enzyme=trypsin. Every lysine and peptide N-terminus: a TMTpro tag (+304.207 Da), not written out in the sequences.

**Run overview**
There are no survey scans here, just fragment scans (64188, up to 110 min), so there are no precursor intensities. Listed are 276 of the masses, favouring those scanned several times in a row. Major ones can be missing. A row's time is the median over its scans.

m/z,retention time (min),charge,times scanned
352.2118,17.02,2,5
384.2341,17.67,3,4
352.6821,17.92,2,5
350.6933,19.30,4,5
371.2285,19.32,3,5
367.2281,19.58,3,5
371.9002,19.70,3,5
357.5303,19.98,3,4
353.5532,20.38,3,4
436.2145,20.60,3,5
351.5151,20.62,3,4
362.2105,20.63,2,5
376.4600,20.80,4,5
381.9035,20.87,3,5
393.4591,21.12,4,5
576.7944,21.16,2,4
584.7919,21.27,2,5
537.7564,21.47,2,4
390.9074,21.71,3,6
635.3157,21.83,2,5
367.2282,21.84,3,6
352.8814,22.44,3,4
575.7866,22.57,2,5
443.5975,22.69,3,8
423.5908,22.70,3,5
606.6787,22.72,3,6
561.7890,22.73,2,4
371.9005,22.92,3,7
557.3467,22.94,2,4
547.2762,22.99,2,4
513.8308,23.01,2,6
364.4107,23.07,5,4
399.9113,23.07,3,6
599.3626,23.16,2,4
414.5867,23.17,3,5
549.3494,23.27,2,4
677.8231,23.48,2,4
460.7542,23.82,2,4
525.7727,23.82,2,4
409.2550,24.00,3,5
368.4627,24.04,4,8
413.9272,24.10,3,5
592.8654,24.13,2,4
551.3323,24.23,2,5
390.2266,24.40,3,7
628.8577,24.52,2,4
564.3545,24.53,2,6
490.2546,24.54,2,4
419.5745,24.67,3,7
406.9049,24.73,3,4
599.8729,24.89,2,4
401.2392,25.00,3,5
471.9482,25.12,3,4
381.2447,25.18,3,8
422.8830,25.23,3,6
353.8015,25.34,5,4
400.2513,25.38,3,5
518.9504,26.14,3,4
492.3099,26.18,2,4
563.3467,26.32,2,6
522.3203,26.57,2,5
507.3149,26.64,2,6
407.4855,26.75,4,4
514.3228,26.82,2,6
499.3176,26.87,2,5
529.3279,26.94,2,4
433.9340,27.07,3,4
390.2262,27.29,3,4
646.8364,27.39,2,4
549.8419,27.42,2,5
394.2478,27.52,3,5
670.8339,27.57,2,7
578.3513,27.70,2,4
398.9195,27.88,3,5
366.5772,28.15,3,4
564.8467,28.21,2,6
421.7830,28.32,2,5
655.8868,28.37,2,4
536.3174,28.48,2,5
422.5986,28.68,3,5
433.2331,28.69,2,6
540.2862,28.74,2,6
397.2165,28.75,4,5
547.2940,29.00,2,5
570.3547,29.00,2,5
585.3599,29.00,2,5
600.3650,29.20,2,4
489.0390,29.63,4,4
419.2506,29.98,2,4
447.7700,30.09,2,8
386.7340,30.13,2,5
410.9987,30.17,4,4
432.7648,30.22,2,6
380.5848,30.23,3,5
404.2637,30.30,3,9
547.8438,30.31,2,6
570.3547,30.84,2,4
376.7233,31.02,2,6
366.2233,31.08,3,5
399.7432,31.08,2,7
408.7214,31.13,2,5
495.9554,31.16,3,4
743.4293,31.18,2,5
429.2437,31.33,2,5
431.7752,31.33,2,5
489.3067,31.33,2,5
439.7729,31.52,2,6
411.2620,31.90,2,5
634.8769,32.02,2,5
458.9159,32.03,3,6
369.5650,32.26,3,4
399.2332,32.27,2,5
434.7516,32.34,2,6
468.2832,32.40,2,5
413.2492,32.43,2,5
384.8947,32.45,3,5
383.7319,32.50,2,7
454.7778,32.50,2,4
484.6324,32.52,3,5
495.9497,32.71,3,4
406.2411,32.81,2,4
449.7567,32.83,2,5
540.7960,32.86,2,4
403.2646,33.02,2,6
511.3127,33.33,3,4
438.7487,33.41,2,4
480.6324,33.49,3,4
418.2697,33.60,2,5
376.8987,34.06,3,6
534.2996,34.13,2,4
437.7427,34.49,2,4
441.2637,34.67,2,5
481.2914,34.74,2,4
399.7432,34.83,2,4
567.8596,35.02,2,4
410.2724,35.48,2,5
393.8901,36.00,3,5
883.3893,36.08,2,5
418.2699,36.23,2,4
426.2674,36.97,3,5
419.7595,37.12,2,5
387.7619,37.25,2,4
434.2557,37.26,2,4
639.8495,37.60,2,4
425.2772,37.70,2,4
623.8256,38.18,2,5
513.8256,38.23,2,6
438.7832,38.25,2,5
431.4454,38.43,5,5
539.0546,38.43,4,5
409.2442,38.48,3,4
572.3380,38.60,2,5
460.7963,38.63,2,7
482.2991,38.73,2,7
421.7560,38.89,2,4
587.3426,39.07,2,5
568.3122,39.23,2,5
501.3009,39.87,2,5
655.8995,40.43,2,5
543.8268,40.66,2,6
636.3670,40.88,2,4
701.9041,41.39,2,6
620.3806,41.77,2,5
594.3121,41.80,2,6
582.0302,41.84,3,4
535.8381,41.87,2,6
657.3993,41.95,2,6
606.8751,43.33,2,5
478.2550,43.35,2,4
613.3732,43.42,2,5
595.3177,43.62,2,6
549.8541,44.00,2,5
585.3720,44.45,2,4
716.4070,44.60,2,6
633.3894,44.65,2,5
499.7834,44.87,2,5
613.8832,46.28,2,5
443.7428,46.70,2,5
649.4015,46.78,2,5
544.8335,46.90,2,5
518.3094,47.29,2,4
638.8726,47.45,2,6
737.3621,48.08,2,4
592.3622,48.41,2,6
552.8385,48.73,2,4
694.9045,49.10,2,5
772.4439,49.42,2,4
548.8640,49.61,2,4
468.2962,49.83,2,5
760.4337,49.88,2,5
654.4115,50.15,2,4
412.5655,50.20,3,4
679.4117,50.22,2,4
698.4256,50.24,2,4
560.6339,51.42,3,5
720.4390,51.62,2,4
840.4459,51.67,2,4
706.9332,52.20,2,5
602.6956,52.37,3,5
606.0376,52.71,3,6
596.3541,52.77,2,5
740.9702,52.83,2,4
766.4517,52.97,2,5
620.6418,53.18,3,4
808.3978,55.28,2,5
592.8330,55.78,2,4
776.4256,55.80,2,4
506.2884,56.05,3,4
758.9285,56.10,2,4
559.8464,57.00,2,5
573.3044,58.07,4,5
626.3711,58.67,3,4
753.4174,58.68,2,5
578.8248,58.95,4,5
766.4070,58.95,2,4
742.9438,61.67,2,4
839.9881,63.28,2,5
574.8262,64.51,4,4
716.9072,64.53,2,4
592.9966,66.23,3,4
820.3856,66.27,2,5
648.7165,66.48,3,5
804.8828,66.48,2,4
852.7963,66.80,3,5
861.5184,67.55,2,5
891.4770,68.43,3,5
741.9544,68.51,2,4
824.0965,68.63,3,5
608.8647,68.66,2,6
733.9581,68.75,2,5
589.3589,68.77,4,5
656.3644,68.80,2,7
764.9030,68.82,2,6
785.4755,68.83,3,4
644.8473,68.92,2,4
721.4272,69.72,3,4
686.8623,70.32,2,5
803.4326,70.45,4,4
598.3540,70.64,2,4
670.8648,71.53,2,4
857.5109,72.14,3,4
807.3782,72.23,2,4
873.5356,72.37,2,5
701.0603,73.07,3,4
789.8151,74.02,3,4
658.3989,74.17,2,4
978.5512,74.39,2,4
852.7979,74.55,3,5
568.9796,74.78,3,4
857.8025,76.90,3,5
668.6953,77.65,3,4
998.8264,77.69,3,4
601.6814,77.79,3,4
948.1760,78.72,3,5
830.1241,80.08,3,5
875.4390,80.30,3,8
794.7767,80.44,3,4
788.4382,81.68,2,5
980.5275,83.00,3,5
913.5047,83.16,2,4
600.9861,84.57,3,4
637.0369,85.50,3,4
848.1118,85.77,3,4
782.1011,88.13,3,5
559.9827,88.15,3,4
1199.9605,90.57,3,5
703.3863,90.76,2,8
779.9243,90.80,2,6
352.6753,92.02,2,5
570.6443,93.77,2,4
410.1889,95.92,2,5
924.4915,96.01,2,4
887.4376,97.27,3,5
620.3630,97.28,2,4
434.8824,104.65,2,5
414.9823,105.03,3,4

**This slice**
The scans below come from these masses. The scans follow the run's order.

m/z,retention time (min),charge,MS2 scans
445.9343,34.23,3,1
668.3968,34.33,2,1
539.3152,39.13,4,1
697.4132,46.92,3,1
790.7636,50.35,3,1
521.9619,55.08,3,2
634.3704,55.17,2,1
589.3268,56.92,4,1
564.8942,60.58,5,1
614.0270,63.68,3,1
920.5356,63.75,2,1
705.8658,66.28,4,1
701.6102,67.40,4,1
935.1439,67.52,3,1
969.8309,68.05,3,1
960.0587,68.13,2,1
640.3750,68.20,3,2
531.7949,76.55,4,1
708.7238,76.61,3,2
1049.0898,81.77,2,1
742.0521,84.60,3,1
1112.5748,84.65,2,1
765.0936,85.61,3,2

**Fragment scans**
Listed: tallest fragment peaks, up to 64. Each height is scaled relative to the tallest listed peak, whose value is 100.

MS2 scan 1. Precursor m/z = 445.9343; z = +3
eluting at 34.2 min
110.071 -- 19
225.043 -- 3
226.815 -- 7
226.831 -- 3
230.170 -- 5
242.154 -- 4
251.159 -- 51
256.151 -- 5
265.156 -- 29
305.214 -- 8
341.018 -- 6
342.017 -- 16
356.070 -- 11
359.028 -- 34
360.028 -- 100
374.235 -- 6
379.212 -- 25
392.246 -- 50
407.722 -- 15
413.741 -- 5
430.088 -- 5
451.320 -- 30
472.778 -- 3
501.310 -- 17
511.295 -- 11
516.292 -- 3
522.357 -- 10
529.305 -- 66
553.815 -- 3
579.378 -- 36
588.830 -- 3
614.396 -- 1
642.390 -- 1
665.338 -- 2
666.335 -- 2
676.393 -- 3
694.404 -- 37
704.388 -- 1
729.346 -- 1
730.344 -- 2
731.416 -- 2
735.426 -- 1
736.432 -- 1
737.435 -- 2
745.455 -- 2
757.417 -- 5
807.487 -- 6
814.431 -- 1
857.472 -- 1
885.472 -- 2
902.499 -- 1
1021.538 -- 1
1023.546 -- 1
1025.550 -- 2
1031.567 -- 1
Best hit: SHLDGAK
How sure: very strong
Next best: none in contention
Fragment matches: 110.071 imm(H) | 256.151 b2-18^2 | 265.156 b2^2 | 305.214 whole tag | 379.212 b4^2 | 392.246 b1 | 407.722 b5^2 | 451.320 y1 | 472.778 y6^2 | 501.310 a2 | 511.295 b2-18 | 522.357 y2 | 529.305 b2 | 579.378 y3 | 614.396 a3 | 642.390 b3 | 676.393 y4-18 | 694.404 y4 | 757.417 b4 | 807.487 y5 | 814.431 b5 | 885.472 b6

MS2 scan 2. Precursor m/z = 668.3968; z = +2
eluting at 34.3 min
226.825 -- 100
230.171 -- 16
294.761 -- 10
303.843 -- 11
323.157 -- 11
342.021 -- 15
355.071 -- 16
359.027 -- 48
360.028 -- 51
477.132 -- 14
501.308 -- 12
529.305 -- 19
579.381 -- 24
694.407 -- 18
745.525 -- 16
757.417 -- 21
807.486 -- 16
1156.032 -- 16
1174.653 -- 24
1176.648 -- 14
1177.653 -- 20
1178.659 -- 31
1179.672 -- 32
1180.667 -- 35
The same neutral mass as scan 1, in a different charge state and at about the same time. Shared peaks include scan 1's b2, b4, y3, y4 and y5.
Best hit: SHLDGAK
How sure: strong
Next best: none in contention
Fragment matches: 501.308 a2 | 529.305 b2 | 579.381 y3 | 694.407 y4 | 757.417 b4 | 807.486 y5

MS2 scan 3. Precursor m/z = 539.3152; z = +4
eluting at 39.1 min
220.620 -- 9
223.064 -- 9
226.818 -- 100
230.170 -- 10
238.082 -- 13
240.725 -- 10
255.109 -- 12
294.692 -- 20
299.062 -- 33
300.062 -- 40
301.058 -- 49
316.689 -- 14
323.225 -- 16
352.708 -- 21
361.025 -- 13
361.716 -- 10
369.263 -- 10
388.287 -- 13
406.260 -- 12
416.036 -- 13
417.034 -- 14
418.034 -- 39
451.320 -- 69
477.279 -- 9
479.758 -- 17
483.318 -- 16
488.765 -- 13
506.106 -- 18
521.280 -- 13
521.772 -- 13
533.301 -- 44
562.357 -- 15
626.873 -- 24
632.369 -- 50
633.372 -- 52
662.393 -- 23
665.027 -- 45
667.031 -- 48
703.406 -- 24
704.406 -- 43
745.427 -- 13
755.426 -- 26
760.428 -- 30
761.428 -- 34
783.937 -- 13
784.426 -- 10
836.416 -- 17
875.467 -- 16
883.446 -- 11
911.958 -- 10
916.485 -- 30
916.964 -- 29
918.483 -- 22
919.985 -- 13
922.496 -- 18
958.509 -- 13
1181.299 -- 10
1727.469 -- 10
Best hit: KVEASEAADGHK
How sure: very strong
Next best: none in contention
Fragment matches: 294.692 y2^2 | 369.263 b1^2 | 451.320 y1 | 483.318 b3^2 | 562.357 b5^2 | 626.873 b6^2 | 662.393 b7^2 | 755.426 b9^2 | 760.428 y4 | 783.937 b10^2

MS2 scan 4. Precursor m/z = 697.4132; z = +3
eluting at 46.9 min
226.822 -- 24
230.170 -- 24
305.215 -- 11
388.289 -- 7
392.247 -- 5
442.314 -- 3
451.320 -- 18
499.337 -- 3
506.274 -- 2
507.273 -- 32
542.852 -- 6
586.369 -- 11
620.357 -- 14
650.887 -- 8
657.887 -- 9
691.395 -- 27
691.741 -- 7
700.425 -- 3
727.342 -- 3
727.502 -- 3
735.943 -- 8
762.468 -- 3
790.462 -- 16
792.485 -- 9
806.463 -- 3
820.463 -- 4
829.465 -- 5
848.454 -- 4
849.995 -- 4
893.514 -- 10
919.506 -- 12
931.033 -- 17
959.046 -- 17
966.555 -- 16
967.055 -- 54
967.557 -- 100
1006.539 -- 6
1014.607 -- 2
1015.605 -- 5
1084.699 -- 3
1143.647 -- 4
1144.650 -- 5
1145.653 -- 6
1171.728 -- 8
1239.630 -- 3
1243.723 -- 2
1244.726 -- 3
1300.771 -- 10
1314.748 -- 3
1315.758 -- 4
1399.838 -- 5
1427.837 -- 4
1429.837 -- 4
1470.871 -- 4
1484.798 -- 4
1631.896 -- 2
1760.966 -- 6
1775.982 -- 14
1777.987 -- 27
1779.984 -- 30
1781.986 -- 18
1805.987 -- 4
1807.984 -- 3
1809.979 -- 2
Best hit: SDIAVESSNKK
How sure: very strong
Next best: none in contention
Fragment matches: 305.215 whole tag | 392.247 b1 | 442.314 y2^2 | 451.320 y1 | 499.337 y3^2 | 507.273 b2 | 542.852 y4^2 | 586.369 y5^2 | 620.357 b3 | 650.887 y6^2 | 691.395 b4 | 691.741 precursor-17^3 | 700.425 y7^2 | 735.943 y8^2 | 762.468 a5 | 790.462 b5 | 792.485 y9^2 | 820.463 b10^2 | 849.995 y10^2 | 919.506 b6 | 1006.539 b7 | 1084.699 y4 | 1171.728 y5 | 1300.771 y6 | 1399.838 y7 | 1470.871 y8

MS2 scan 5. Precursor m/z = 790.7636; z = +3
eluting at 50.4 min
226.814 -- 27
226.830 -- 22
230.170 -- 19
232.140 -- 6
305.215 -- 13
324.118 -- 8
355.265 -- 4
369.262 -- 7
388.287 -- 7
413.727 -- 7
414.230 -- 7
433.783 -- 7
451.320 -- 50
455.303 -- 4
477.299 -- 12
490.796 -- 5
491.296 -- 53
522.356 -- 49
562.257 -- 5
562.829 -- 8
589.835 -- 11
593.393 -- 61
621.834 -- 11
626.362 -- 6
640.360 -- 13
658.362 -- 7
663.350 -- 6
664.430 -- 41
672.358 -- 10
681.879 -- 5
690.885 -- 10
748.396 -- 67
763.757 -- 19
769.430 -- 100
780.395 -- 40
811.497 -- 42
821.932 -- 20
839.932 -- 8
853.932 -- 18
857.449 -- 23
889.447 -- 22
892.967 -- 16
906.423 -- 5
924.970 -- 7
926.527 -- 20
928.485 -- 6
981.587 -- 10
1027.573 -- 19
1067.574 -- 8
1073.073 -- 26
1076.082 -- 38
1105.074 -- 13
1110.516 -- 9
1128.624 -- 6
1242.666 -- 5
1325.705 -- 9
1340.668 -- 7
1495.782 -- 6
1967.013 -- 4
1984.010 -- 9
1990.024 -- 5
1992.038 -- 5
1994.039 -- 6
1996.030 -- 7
Best hit: KEDM(ox)NTTDFAAAK
How sure: very strong
Next best: none in contention
Fragment matches: 305.215 whole tag | 369.262 b1^2 | 433.783 b2^2 | 451.320 y1 | 491.296 b3^2 | 522.356 y2 | 593.393 y3 | 621.834 b5^2 | 663.350 b6-18^2 | 664.430 y4 | 672.358 b6^2 | 769.430 precursor-64^3 | 780.395 b8^2 | 811.497 y5 | 853.932 b9^2 | 889.447 b10^2 | 924.970 b11^2 | 926.527 y6 | 981.587 b3 | 1027.573 y7 | 1128.624 b4 | 1242.666 b5 | 1325.705 b6-18 | 1495.782 b8-64

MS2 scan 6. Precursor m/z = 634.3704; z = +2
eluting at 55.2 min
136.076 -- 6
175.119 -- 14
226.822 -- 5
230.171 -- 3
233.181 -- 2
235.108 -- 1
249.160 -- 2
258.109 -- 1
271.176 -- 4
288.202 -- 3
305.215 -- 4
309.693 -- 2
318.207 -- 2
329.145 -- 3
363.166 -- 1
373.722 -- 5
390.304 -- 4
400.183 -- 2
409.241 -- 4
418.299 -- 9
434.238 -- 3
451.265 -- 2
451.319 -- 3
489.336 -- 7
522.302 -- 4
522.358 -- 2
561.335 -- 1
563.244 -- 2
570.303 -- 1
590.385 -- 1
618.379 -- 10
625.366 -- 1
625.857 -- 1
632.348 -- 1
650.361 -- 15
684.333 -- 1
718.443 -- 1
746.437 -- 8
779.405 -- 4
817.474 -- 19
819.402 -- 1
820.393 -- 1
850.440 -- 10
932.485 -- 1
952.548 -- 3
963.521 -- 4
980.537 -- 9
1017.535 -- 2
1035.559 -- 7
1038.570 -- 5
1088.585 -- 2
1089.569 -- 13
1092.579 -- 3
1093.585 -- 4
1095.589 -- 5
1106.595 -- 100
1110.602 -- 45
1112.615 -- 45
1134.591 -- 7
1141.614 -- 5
Best hit: LAEQAYIR
How sure: very strong
Next best: none in contention
Fragment matches: 136.076 imm(Y) | 175.119 y1 | 271.176 y2-17 | 288.202 y2 | 305.215 whole tag | 329.145 internal AEQ | 363.166 internal QAY | 390.304 a1 | 400.183 internal AEQA | 418.299 b1 | 434.238 y3-17 | 451.265 y3 | 489.336 b2 | 522.302 y4 | 590.385 a3 | 618.379 b3 | 625.366 precursor-18^2 | 625.857 precursor-17^2 | 650.361 y5 | 718.443 a4 | 746.437 b4 | 779.405 y6 | 817.474 b5 | 850.440 y7 | 952.548 a6 | 980.537 b6

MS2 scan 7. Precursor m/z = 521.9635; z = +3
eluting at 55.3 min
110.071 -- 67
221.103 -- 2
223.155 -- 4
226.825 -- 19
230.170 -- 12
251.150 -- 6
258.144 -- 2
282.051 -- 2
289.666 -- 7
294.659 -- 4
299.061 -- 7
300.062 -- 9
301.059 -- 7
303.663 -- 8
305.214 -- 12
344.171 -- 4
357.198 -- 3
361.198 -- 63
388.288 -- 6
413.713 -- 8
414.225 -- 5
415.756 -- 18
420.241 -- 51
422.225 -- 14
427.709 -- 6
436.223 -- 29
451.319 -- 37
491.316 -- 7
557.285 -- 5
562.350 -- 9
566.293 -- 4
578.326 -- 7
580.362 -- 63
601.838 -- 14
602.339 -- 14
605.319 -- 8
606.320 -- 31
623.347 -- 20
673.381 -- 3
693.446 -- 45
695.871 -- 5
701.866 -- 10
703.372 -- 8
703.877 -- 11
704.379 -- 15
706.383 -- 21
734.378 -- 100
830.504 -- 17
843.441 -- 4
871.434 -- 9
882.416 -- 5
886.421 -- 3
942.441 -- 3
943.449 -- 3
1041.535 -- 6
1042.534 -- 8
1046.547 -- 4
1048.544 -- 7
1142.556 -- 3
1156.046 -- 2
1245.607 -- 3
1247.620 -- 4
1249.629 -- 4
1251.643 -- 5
Best hit: DWQHLEK
How sure: very strong
Next best: none in contention
Fragment matches: 110.071 imm(H) | 223.155 internal HL-28 | 251.150 internal HL | 305.214 whole tag | 415.756 y4^2 | 420.241 b1 | 427.709 b4-17^2 | 436.223 b4^2 | 451.319 y1 | 557.285 b6^2 | 562.350 y2-18 | 578.326 a2 | 580.362 y2 | 606.320 b2 | 693.446 y3 | 706.383 a3 | 734.378 b3 | 830.504 y4 | 843.441 a4 | 871.434 b4

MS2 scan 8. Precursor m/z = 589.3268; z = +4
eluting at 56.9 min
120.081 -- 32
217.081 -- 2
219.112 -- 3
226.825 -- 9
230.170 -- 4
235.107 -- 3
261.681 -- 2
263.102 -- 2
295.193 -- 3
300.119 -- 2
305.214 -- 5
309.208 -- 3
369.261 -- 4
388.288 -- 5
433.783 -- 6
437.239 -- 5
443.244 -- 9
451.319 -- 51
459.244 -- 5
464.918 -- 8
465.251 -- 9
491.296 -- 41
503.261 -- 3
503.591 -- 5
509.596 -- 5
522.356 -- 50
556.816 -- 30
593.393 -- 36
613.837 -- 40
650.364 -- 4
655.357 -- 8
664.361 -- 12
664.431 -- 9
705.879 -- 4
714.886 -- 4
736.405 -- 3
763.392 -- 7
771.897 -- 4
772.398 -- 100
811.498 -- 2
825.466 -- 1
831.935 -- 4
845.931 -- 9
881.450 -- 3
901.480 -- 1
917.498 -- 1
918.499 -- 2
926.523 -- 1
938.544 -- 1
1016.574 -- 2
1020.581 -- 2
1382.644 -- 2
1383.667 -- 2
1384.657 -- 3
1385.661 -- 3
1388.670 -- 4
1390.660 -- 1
Against scan 5, this peptide measures about 15.99 Da lighter. Recurring here: scan 5's b2^2, b3^2, y1, y2, y3, y4, y5 and y6. Shifted by that mass, divided by the ion's charge: scan 5's b5^2 to 613.837, b6^2 to 664.361, b8^2 to 772.398, b9^2 to 845.931, b10^2 to 881.450.
Best hit: KEDMNTTDFAAAK
How sure: very strong
Next best: none in contention
Fragment matches: 120.081 imm(F) | 217.081 internal TD | 219.112 internal FA | 235.107 internal DF-28 | 261.681 y2^2 | 263.102 internal DF | 305.214 whole tag | 369.261 b1^2 | 433.783 b2^2 | 451.319 y1 | 491.296 b3^2 | 522.356 y2 | 556.816 b4^2 | 593.393 y3 | 613.837 b5^2 | 655.357 b6-18^2 | 664.361 b6^2 | 664.431 y4 | 705.879 b7-18^2 | 714.886 b7^2 | 763.392 b8-18^2 | 772.398 b8^2 | 811.498 y5 | 845.931 b9^2 | 881.450 b10^2 | 926.523 y6

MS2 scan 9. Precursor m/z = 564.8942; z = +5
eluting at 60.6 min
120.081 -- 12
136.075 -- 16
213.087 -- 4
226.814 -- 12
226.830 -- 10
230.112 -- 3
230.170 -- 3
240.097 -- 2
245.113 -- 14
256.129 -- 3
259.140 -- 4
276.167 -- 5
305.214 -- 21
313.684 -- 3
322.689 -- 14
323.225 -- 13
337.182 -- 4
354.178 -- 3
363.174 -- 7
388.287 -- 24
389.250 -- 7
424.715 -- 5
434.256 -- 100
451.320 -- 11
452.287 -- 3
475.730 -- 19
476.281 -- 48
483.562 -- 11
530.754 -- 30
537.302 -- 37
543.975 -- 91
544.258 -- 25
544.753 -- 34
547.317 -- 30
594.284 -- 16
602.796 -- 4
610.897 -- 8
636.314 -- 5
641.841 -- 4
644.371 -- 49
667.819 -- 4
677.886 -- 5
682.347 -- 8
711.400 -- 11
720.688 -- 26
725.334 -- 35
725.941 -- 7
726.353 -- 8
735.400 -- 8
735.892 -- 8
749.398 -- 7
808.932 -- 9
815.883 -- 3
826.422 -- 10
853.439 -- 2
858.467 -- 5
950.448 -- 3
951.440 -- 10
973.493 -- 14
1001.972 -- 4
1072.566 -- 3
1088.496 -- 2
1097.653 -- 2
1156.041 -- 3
Best hit: QEFSGDHVFDYKDPASLTR
How sure: very strong
Next best: none in contention
Fragment matches: 120.081 imm(F) | 136.075 imm(Y) | 256.129 internal PAS | 259.140 y2-17 | 276.167 y2 | 305.214 whole tag | 313.684 y6-18^2 | 322.689 y6^2 | 389.250 y3 | 476.281 y4 | 544.258 b7-18^2 | 544.753 b7-17^2 | 547.317 y5 | 594.284 b8-17^2 | 602.796 b8^2 | 644.371 y6 | 667.819 b9-17^2 | 677.886 y9^2 | 711.400 internal DYK | 725.334 b10-17^2 | 726.353 b13^3 | 735.400 y10^2 | 808.932 y11^2 | 826.422 internal DYKD | 853.439 b5 | 858.467 y12^2 | 950.448 b6-18 | 951.440 b6-17 | 1088.496 b7-17

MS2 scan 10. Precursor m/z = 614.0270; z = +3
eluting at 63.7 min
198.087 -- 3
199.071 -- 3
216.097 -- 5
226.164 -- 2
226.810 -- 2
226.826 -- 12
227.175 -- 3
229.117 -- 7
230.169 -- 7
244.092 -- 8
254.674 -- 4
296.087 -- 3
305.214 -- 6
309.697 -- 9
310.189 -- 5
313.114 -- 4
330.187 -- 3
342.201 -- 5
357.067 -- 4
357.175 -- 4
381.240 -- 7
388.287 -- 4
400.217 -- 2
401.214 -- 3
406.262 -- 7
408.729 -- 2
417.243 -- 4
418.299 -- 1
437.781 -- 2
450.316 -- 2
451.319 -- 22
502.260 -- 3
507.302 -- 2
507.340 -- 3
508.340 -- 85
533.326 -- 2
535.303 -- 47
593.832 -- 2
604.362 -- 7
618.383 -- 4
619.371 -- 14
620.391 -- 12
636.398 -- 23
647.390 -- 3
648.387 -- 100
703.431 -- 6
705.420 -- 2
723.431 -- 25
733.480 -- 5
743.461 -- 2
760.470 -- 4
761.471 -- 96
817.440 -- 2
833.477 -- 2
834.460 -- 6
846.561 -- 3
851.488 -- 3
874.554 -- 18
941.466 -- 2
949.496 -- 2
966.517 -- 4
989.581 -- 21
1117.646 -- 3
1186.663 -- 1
Best hit: TEILLDQSQGK
How sure: very strong
Next best: none in contention
Fragment matches: 198.087 internal QS-18 | 216.097 internal QS | 226.164 y1^2 | 227.175 internal IL | 229.117 internal LD | 244.092 internal DQ | 254.674 y2^2 | 305.214 whole tag | 310.189 y3-17^2 | 342.201 internal LLD | 357.175 internal LDQ | 406.262 b1 | 417.243 y5-18^2 | 451.319 y1 | 508.340 y2 | 535.303 b2 | 619.371 y3-17 | 620.391 a3 | 636.398 y3 | 648.387 b3 | 705.420 y4-18 | 723.431 y4 | 733.480 a4 | 743.461 b4-18 | 761.471 b4 | 833.477 y5-18 | 834.460 y5-17 | 846.561 a5 | 851.488 y5 | 874.554 b5 | 949.496 y6-17 | 966.517 y6 | 989.581 b6 | 1117.646 b7 | 1186.663 b8-18

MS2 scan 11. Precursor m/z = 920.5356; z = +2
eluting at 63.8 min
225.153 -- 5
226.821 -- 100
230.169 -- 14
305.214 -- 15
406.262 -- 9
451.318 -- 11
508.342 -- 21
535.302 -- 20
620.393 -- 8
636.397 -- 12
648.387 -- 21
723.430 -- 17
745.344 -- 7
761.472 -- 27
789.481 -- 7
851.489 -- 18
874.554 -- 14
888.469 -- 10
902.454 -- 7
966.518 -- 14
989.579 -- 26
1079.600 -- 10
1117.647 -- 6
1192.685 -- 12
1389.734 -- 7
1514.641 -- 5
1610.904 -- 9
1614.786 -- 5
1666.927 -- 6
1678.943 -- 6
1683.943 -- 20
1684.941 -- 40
Same neutral mass as scan 10, in a different charge state and at about the same time. Recurring here: scan 10's b6, b7, y1, y2, y3, y4, y5 and y6.
Best hit: TEILLDQSQGK
How sure: very strong
Next best: none in contention
Fragment matches: 305.214 whole tag | 406.262 b1 | 451.318 y1 | 508.342 y2 | 535.302 b2 | 620.393 a3 | 636.397 y3 | 648.387 b3 | 723.430 y4 | 761.472 b4 | 851.489 y5 | 874.554 b5 | 966.518 y6 | 989.579 b6 | 1079.600 y7 | 1117.647 b7 | 1192.685 y8 | 1389.734 b10

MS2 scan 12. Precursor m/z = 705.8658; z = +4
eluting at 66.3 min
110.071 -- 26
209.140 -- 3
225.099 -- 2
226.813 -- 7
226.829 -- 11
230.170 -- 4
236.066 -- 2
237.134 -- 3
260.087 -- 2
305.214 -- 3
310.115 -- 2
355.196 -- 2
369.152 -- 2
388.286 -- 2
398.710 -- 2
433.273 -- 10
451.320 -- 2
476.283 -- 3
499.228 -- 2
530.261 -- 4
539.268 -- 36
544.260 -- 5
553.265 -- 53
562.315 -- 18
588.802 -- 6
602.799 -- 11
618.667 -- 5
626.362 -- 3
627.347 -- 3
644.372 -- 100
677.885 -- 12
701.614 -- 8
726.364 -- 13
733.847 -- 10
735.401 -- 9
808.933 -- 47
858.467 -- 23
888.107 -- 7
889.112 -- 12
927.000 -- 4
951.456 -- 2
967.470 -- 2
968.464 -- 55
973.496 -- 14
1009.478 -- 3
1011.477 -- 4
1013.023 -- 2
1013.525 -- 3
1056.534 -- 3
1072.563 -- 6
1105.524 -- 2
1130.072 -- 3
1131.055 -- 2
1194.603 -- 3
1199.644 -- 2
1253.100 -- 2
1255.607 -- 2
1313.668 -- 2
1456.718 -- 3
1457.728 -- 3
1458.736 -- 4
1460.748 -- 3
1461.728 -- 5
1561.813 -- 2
The same neutral mass as scan 9, at another charge, but 6 min later. The peaks in common include that scan's b8^2, b13^3, y4, y6, y9^2, y10^2, y11^2 and y12^2.
Best hit: QEFSGDHVFDYKDPASLTR
How sure: very strong
Next best: none in contention
Fragment matches: 110.071 imm(H) | 209.140 internal HV-28 | 237.134 internal HV | 260.087 internal SGD | 305.214 whole tag | 310.115 internal GDH | 433.273 b1 | 476.283 y4 | 499.228 internal DHVF | 544.260 b7-18^2 | 553.265 b7^2 | 562.315 b2 | 602.799 b8^2 | 626.362 y6-18 | 627.347 y6-17 | 644.372 y6 | 677.885 y9^2 | 701.614 precursor-17^4 | 726.364 b13^3 | 733.847 b10^2 | 735.401 y10^2 | 808.933 y11^2 | 858.467 y12^2 | 927.000 y13^2 | 968.464 b6 | 1013.023 y15^2 | 1013.525 y15^2 M+1 | 1056.534 y16^2 | 1105.524 b7 | 1130.072 y17^2 | 1194.603 y18^2

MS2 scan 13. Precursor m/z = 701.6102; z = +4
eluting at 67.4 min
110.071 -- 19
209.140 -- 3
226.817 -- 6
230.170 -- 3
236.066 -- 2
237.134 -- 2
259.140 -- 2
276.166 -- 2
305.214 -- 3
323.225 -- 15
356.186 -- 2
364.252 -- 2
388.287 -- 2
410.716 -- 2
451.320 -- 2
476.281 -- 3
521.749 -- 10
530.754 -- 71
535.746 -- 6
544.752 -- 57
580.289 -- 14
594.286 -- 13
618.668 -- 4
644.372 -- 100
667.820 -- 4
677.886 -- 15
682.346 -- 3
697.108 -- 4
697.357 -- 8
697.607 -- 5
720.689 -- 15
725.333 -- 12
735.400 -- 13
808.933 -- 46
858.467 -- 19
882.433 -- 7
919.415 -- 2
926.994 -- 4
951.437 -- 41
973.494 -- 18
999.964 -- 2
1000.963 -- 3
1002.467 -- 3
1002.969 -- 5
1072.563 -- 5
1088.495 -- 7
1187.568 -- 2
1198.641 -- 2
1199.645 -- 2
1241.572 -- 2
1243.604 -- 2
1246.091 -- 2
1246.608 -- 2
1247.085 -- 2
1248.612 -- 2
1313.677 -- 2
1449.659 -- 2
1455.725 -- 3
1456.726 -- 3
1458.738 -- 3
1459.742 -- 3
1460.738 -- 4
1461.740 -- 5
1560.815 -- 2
Relative to scan 12, this peptide measures about 17.02 Da lighter. Shared peaks include scan 12's y4, y6, y9^2, y10^2, y11^2, y12^2 and y13^2. Shifted by that mass, divided by the ion's charge: scan 12's b6 to 951.437, b7 to 1088.495, b7^2 to 544.752, b8^2 to 594.286, b10^2 to 725.333.
Best hit: Q(-nh3)EFSGDHVFDYKDPASLTR
How sure: moderate
Next best: none in contention
Fragment matches: 110.071 imm(H) | 209.140 internal HV-28 | 237.134 internal HV | 259.140 y2-17 | 276.166 y2 | 305.214 whole tag | 476.281 y4 | 535.746 b7-18^2 | 544.752 b7^2 | 594.286 b8^2 | 644.372 y6 | 667.820 b9^2 | 677.886 y9^2 | 682.346 b12^3 | 697.108 precursor-18^4 | 697.357 precursor-17^4 | 697.607 precursor-17^4 M+1 | 720.689 b13^3 | 725.333 b10^2 | 735.400 y10^2 | 808.933 y11^2 | 858.467 y12^2 | 926.994 y13^2 | 951.437 b6 | 1088.495 b7 | 1187.568 b8 | 1449.659 b10

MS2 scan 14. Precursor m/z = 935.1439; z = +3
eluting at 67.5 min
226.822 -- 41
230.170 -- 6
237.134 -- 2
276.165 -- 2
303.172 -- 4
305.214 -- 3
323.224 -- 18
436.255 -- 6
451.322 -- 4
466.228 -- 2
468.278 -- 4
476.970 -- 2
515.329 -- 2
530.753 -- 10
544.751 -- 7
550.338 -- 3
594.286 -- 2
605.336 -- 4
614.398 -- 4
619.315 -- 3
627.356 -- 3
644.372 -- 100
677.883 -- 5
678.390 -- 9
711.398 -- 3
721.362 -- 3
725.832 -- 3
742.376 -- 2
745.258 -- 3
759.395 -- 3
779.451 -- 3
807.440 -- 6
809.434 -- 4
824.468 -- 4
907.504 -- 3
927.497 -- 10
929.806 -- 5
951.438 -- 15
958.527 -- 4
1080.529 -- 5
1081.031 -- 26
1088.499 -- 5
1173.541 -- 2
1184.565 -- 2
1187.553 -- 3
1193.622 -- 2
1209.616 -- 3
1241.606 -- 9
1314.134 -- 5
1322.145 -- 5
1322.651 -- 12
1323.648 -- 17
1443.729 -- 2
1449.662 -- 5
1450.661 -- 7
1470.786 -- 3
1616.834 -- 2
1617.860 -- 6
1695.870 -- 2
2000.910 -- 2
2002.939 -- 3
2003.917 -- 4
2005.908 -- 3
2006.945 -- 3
Best hit: Q(-nh3)EFSGDHVFDYKDPASLTR
How sure: very weak
Next best: none in contention
Fragment matches: 276.165 y2 | 305.214 whole tag | 544.751 b7^2 | 594.286 b8^2 | 627.356 y6-17 | 644.372 y6 | 677.883 y9^2 | 711.398 internal DYK | 742.376 y7-17 | 759.395 y7 | 951.438 b6 | 1080.529 b13^2 | 1088.499 b7 | 1187.553 b8 | 1449.662 b10 | 1450.661 b10 M+1 | 1616.834 y11

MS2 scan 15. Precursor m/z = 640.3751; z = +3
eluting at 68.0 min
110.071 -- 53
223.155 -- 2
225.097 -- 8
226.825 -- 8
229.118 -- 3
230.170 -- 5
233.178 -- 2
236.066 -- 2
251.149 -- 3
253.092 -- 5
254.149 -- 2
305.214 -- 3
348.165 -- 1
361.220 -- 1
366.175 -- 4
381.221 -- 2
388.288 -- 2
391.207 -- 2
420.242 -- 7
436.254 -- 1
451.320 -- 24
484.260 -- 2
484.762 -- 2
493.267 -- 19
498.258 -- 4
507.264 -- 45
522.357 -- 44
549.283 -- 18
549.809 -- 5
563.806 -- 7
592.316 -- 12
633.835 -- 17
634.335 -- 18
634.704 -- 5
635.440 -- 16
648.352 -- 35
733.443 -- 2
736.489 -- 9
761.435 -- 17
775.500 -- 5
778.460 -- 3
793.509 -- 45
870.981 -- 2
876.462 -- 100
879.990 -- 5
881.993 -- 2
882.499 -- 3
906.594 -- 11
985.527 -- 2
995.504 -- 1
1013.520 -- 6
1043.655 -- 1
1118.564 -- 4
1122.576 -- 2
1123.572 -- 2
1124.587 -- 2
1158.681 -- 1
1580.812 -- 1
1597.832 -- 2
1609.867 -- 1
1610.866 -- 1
Best hit: DEVIDHLGTIAK
How sure: very strong
Next best: none in contention
Fragment matches: 110.071 imm(H) | 223.155 internal HL-28 | 225.097 internal DH-28 | 229.118 internal EV | 251.149 internal HL | 253.092 internal DH | 305.214 whole tag | 366.175 internal IDH | 420.242 b1 | 451.320 y1 | 498.258 b6-18^2 | 507.264 b6^2 | 522.357 y2 | 549.283 b2 | 563.806 b7^2 | 592.316 b8^2 | 633.835 b9-18^2 | 634.335 b9-18^2 M+1 | 634.704 precursor-17^3 | 635.440 y3 | 648.352 b3 | 733.443 a4 | 736.489 y4 | 761.435 b4 | 775.500 y5-18 | 793.509 y5 | 876.462 b5 | 906.594 y6 | 985.527 a6 | 995.504 b6-18 | 1013.520 b6 | 1043.655 y7 | 1158.681 y8

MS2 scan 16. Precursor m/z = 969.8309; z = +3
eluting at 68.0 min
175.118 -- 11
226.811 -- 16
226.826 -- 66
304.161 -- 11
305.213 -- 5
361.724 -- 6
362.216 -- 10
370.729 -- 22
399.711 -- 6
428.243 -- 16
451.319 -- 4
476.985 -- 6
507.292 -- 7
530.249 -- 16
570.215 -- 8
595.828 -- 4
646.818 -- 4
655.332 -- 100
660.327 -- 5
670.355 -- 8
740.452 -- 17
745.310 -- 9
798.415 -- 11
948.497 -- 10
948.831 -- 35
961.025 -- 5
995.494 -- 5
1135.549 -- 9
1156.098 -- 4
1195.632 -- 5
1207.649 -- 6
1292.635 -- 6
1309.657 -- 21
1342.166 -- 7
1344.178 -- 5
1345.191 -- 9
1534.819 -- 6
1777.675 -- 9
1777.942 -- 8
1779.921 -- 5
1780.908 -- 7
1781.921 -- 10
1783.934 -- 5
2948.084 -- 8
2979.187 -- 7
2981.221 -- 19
Best hit: AMYQNM(ox)LVVIDPNQDDQPALRR
How sure: strong
Next best: none in contention
Fragment matches: 175.118 y1 | 305.213 whole tag | 362.216 y6-17^2 | 370.729 y6^2 | 428.243 y7^2 | 507.292 b2 | 570.215 internal PNQDD | 646.818 y11-17^2 | 655.332 y11^2 | 670.355 b3 | 740.452 y6 | 798.415 b4 | 948.497 precursor-64^3 | 995.494 b6-64 | 1207.649 b8-64 | 1292.635 y11-17 | 1309.657 y11 | 1534.819 b11-64

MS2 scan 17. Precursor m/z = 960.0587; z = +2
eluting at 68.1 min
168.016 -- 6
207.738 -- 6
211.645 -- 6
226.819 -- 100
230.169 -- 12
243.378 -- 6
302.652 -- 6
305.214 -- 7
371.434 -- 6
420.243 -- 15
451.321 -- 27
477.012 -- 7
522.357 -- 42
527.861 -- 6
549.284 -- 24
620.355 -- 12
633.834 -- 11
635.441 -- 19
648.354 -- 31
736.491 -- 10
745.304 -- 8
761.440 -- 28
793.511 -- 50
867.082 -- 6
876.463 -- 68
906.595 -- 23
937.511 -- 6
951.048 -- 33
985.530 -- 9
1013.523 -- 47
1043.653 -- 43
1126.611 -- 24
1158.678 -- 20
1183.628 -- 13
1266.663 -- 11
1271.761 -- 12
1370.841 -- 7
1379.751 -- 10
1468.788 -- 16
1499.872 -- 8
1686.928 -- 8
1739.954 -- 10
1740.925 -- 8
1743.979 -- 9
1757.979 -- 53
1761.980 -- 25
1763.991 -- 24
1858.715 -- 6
The same neutral mass as scan 15, at another charge and at about the same time. Shared peaks include that scan's y1, y2, y3, y4, y5, y6, y7 and y8.
Best hit: DEVIDHLGTIAK
How sure: very strong
Next best: none in contention
Fragment matches: 305.214 whole tag | 420.243 b1 | 451.321 y1 | 522.357 y2 | 549.284 b2 | 620.355 a3 | 633.834 b9-18^2 | 635.441 y3 | 648.354 b3 | 736.491 y4 | 761.440 b4 | 793.511 y5 | 876.463 b5 | 906.595 y6 | 951.048 precursor-18^2 | 985.530 a6 | 1013.523 b6 | 1043.653 y7 | 1126.611 b7 | 1158.678 y8 | 1183.628 b8 | 1266.663 b9-18 | 1271.761 y9 | 1370.841 y10 | 1379.751 b10-18 | 1468.788 b11 | 1499.872 y11

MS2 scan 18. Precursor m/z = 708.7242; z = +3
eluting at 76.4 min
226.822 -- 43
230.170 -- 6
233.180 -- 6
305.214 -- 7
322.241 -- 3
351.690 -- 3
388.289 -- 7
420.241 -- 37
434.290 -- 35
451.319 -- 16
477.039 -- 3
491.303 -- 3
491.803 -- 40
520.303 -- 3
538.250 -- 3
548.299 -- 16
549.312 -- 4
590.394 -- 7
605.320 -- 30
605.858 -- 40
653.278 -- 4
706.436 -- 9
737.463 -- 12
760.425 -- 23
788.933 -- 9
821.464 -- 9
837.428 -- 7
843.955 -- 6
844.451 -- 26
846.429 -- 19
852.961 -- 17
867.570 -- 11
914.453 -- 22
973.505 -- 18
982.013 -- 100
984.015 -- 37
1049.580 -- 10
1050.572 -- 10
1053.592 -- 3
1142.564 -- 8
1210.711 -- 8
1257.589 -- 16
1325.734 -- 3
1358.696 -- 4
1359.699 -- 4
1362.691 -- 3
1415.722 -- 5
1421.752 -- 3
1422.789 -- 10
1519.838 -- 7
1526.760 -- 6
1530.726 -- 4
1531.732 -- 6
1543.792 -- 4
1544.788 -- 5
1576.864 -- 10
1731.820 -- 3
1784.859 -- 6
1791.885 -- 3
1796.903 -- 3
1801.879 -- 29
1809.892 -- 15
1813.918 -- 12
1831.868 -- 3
Best hit: DQGPPDLDDIFRK
How sure: very strong
Next best: none in contention
Fragment matches: 305.214 whole tag | 420.241 b1 | 434.290 y4^2 | 451.319 y1 | 491.803 y5^2 | 520.303 a2 | 538.250 internal PPDLD | 548.299 b2 | 549.312 y6^2 | 590.394 y2-17 | 605.320 b3 | 605.858 y7^2 | 653.278 internal PPDLDD | 737.463 y3-17 | 760.425 y10^2 | 788.933 y11^2 | 837.428 b12^2 | 843.955 y12-18^2 | 844.451 y12-17^2 | 852.961 y12^2 | 867.570 y4 | 914.453 b6 | 1142.564 b8 | 1210.711 y7 | 1257.589 b9 | 1325.734 y8 | 1422.789 y9 | 1519.838 y10 | 1576.864 y11

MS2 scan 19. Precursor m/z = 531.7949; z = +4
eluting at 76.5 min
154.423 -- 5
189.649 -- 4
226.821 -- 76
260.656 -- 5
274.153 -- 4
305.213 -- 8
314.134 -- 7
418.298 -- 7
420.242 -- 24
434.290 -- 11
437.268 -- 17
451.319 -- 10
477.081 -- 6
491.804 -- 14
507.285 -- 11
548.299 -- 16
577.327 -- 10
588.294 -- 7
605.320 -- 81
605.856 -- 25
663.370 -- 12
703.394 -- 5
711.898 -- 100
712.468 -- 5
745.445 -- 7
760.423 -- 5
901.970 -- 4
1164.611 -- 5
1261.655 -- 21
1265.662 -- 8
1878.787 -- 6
Same neutral mass as scan 18, in a different charge state and at about the same time. Recurring here: that scan's b1, b2, b3, y1, y4^2, y5^2, y7^2 and y10^2.
Best hit: DQGPPDLDDIFRK
How sure: very strong
Next best: none in contention
Fragment matches: 305.213 whole tag | 420.242 b1 | 434.290 y4^2 | 451.319 y1 | 491.804 y5^2 | 507.285 y10^3 | 548.299 b2 | 577.327 a3 | 588.294 b3-17 | 605.320 b3 | 605.856 y7^2 | 663.370 y8^2 | 703.394 y9-17^2 | 711.898 y9^2 | 760.423 y10^2

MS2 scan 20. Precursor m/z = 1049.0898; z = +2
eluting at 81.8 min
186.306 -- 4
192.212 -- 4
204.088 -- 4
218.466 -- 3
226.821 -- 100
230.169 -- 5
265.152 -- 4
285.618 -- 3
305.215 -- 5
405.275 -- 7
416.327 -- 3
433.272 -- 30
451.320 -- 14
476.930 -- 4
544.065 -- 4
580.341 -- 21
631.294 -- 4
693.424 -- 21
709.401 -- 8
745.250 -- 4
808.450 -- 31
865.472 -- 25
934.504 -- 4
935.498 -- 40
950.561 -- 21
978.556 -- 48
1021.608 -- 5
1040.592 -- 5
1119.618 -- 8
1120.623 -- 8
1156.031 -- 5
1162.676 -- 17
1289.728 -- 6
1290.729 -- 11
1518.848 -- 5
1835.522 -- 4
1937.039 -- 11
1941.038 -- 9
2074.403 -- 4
Best hit: QFIDGLALPEEEK
How sure: very strong
Next best: none in contention
Fragment matches: 305.215 whole tag | 405.275 a1 | 433.272 b1 | 451.320 y1 | 580.341 b2 | 693.424 b3 | 709.401 y3 | 808.450 b4 | 865.472 b5 | 935.498 y5 | 950.561 a6 | 978.556 b6 | 1119.618 y7 | 1120.623 y7 M+1 | 1162.676 b8 | 1289.728 y9

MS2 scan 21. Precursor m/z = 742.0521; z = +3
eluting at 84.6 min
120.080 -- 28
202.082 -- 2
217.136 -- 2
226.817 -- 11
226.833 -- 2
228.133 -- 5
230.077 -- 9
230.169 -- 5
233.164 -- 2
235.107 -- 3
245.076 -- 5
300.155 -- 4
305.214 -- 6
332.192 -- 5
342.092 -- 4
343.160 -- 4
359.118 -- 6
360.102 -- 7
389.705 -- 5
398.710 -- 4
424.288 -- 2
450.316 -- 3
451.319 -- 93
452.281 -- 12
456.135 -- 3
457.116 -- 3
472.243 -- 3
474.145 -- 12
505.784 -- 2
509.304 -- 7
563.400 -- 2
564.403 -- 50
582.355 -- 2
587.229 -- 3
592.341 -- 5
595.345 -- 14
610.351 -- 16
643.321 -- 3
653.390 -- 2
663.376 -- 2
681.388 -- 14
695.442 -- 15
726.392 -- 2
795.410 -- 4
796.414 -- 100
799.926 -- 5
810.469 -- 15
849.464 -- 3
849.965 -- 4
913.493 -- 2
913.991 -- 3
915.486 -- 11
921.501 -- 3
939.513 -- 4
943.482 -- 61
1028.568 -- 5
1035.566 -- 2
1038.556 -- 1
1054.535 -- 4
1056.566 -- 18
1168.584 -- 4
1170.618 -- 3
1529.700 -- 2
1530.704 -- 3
Best hit: FGTADFINDEDMLK
How sure: very strong
Next best: none in contention
Fragment matches: 120.080 imm(F) | 202.082 internal ND-28 | 228.133 internal IN | 230.077 internal ND | 245.076 internal DE | 305.214 whole tag | 342.092 internal DED-18 | 343.160 internal IND | 359.118 internal NDE | 360.102 internal DED | 424.288 a1 | 451.319 y1 | 452.281 b1 | 474.145 internal NDED | 509.304 b2 | 564.403 y2 | 582.355 a3 | 592.341 b3-18 | 610.351 b3 | 653.390 a4 | 663.376 b4-18 | 681.388 b4 | 695.442 y3 | 796.414 b5 | 810.469 y4 | 915.486 a6 | 921.501 y5-18 | 939.513 y5 | 943.482 b6 | 1028.568 a7 | 1038.556 b7-18 | 1054.535 y6 | 1056.566 b7 | 1168.584 y7 | 1170.618 b8 | 1529.700 b11 | 1530.704 b11 M+1

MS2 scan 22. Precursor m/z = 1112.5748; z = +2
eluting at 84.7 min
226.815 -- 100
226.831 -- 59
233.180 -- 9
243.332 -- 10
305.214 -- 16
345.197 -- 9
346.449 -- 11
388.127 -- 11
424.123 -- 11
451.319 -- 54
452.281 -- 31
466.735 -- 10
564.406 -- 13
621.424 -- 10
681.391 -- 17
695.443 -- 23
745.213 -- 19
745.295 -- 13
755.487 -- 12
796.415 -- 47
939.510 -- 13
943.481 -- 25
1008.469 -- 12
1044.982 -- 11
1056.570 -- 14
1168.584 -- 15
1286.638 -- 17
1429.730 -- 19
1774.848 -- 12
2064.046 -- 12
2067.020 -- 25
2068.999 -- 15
The same neutral mass as scan 21, in a different charge state and at about the same time. The peaks in common include that scan's b5, b6, b7, y1, y2, y3, y5 and y7.
Best hit: FGTADFINDEDMLK
How sure: very strong
Next best: none in contention
Fragment matches: 305.214 whole tag | 451.319 y1 | 452.281 b1 | 564.406 y2 | 681.391 b4 | 695.443 y3 | 796.415 b5 | 939.510 y5 | 943.481 b6 | 1056.570 b7 | 1168.584 y7

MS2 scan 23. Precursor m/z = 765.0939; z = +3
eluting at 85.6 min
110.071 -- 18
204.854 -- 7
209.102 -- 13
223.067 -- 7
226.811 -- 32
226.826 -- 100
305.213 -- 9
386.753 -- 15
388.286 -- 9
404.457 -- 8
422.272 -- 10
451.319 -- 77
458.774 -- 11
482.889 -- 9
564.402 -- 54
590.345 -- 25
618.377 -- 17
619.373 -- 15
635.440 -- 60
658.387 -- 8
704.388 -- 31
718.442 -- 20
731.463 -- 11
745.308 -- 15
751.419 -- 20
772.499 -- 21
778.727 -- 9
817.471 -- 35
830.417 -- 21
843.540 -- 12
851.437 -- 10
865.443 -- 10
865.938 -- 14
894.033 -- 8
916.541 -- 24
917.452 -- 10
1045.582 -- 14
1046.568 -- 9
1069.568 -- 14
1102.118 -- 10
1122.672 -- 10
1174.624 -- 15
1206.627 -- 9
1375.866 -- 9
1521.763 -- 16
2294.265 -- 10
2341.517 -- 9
Best hit: GLN(deam)NLVEEFEAHAIK
How sure: strong
Next best: none in contention
Fragment matches: 110.071 imm(H) | 209.102 internal AH | 305.213 whole tag | 386.753 y4^2 | 422.272 y5^2 | 451.319 y1 | 564.402 y2 | 590.345 b3 | 635.440 y3 | 704.388 b4 | 772.499 y4 | 817.471 b5 | 843.540 y5 | 865.443 b13^2 | 865.938 b13^2 M+1 | 916.541 b6 | 1045.582 b7 | 1174.624 b8 | 1521.763 b11

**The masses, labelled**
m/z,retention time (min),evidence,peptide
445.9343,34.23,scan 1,SHLDGAK
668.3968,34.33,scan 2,SHLDGAK
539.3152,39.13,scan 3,KVEASEAADGHK
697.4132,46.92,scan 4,SDIAVESSNKK
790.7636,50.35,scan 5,KEDM(ox)NTTDFAAAK
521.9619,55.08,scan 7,DWQHLEK
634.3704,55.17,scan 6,LAEQAYIR
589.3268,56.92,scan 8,KEDMNTTDFAAAK
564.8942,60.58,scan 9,QEFSGDHVFDYKDPASLTR
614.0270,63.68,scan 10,TEILLDQSQGK
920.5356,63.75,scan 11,TEILLDQSQGK
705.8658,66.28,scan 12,QEFSGDHVFDYKDPASLTR
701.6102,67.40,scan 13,Q(-nh3)EFSGDHVFDYKDPASLTR (uncertain)
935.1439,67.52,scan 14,Q(-nh3)EFSGDHVFDYKDPASLTR (only a guess)
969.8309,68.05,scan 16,AMYQNM(ox)LVVIDPNQDDQPALRR
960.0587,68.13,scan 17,DEVIDHLGTIAK
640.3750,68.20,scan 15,DEVIDHLGTIAK
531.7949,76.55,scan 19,DQGPPDLDDIFRK
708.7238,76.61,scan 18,DQGPPDLDDIFRK
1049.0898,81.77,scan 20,QFIDGLALPEEEK
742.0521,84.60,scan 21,FGTADFINDEDMLK
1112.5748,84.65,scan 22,FGTADFINDEDMLK
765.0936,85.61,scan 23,GLN(deam)NLVEEFEAHAIK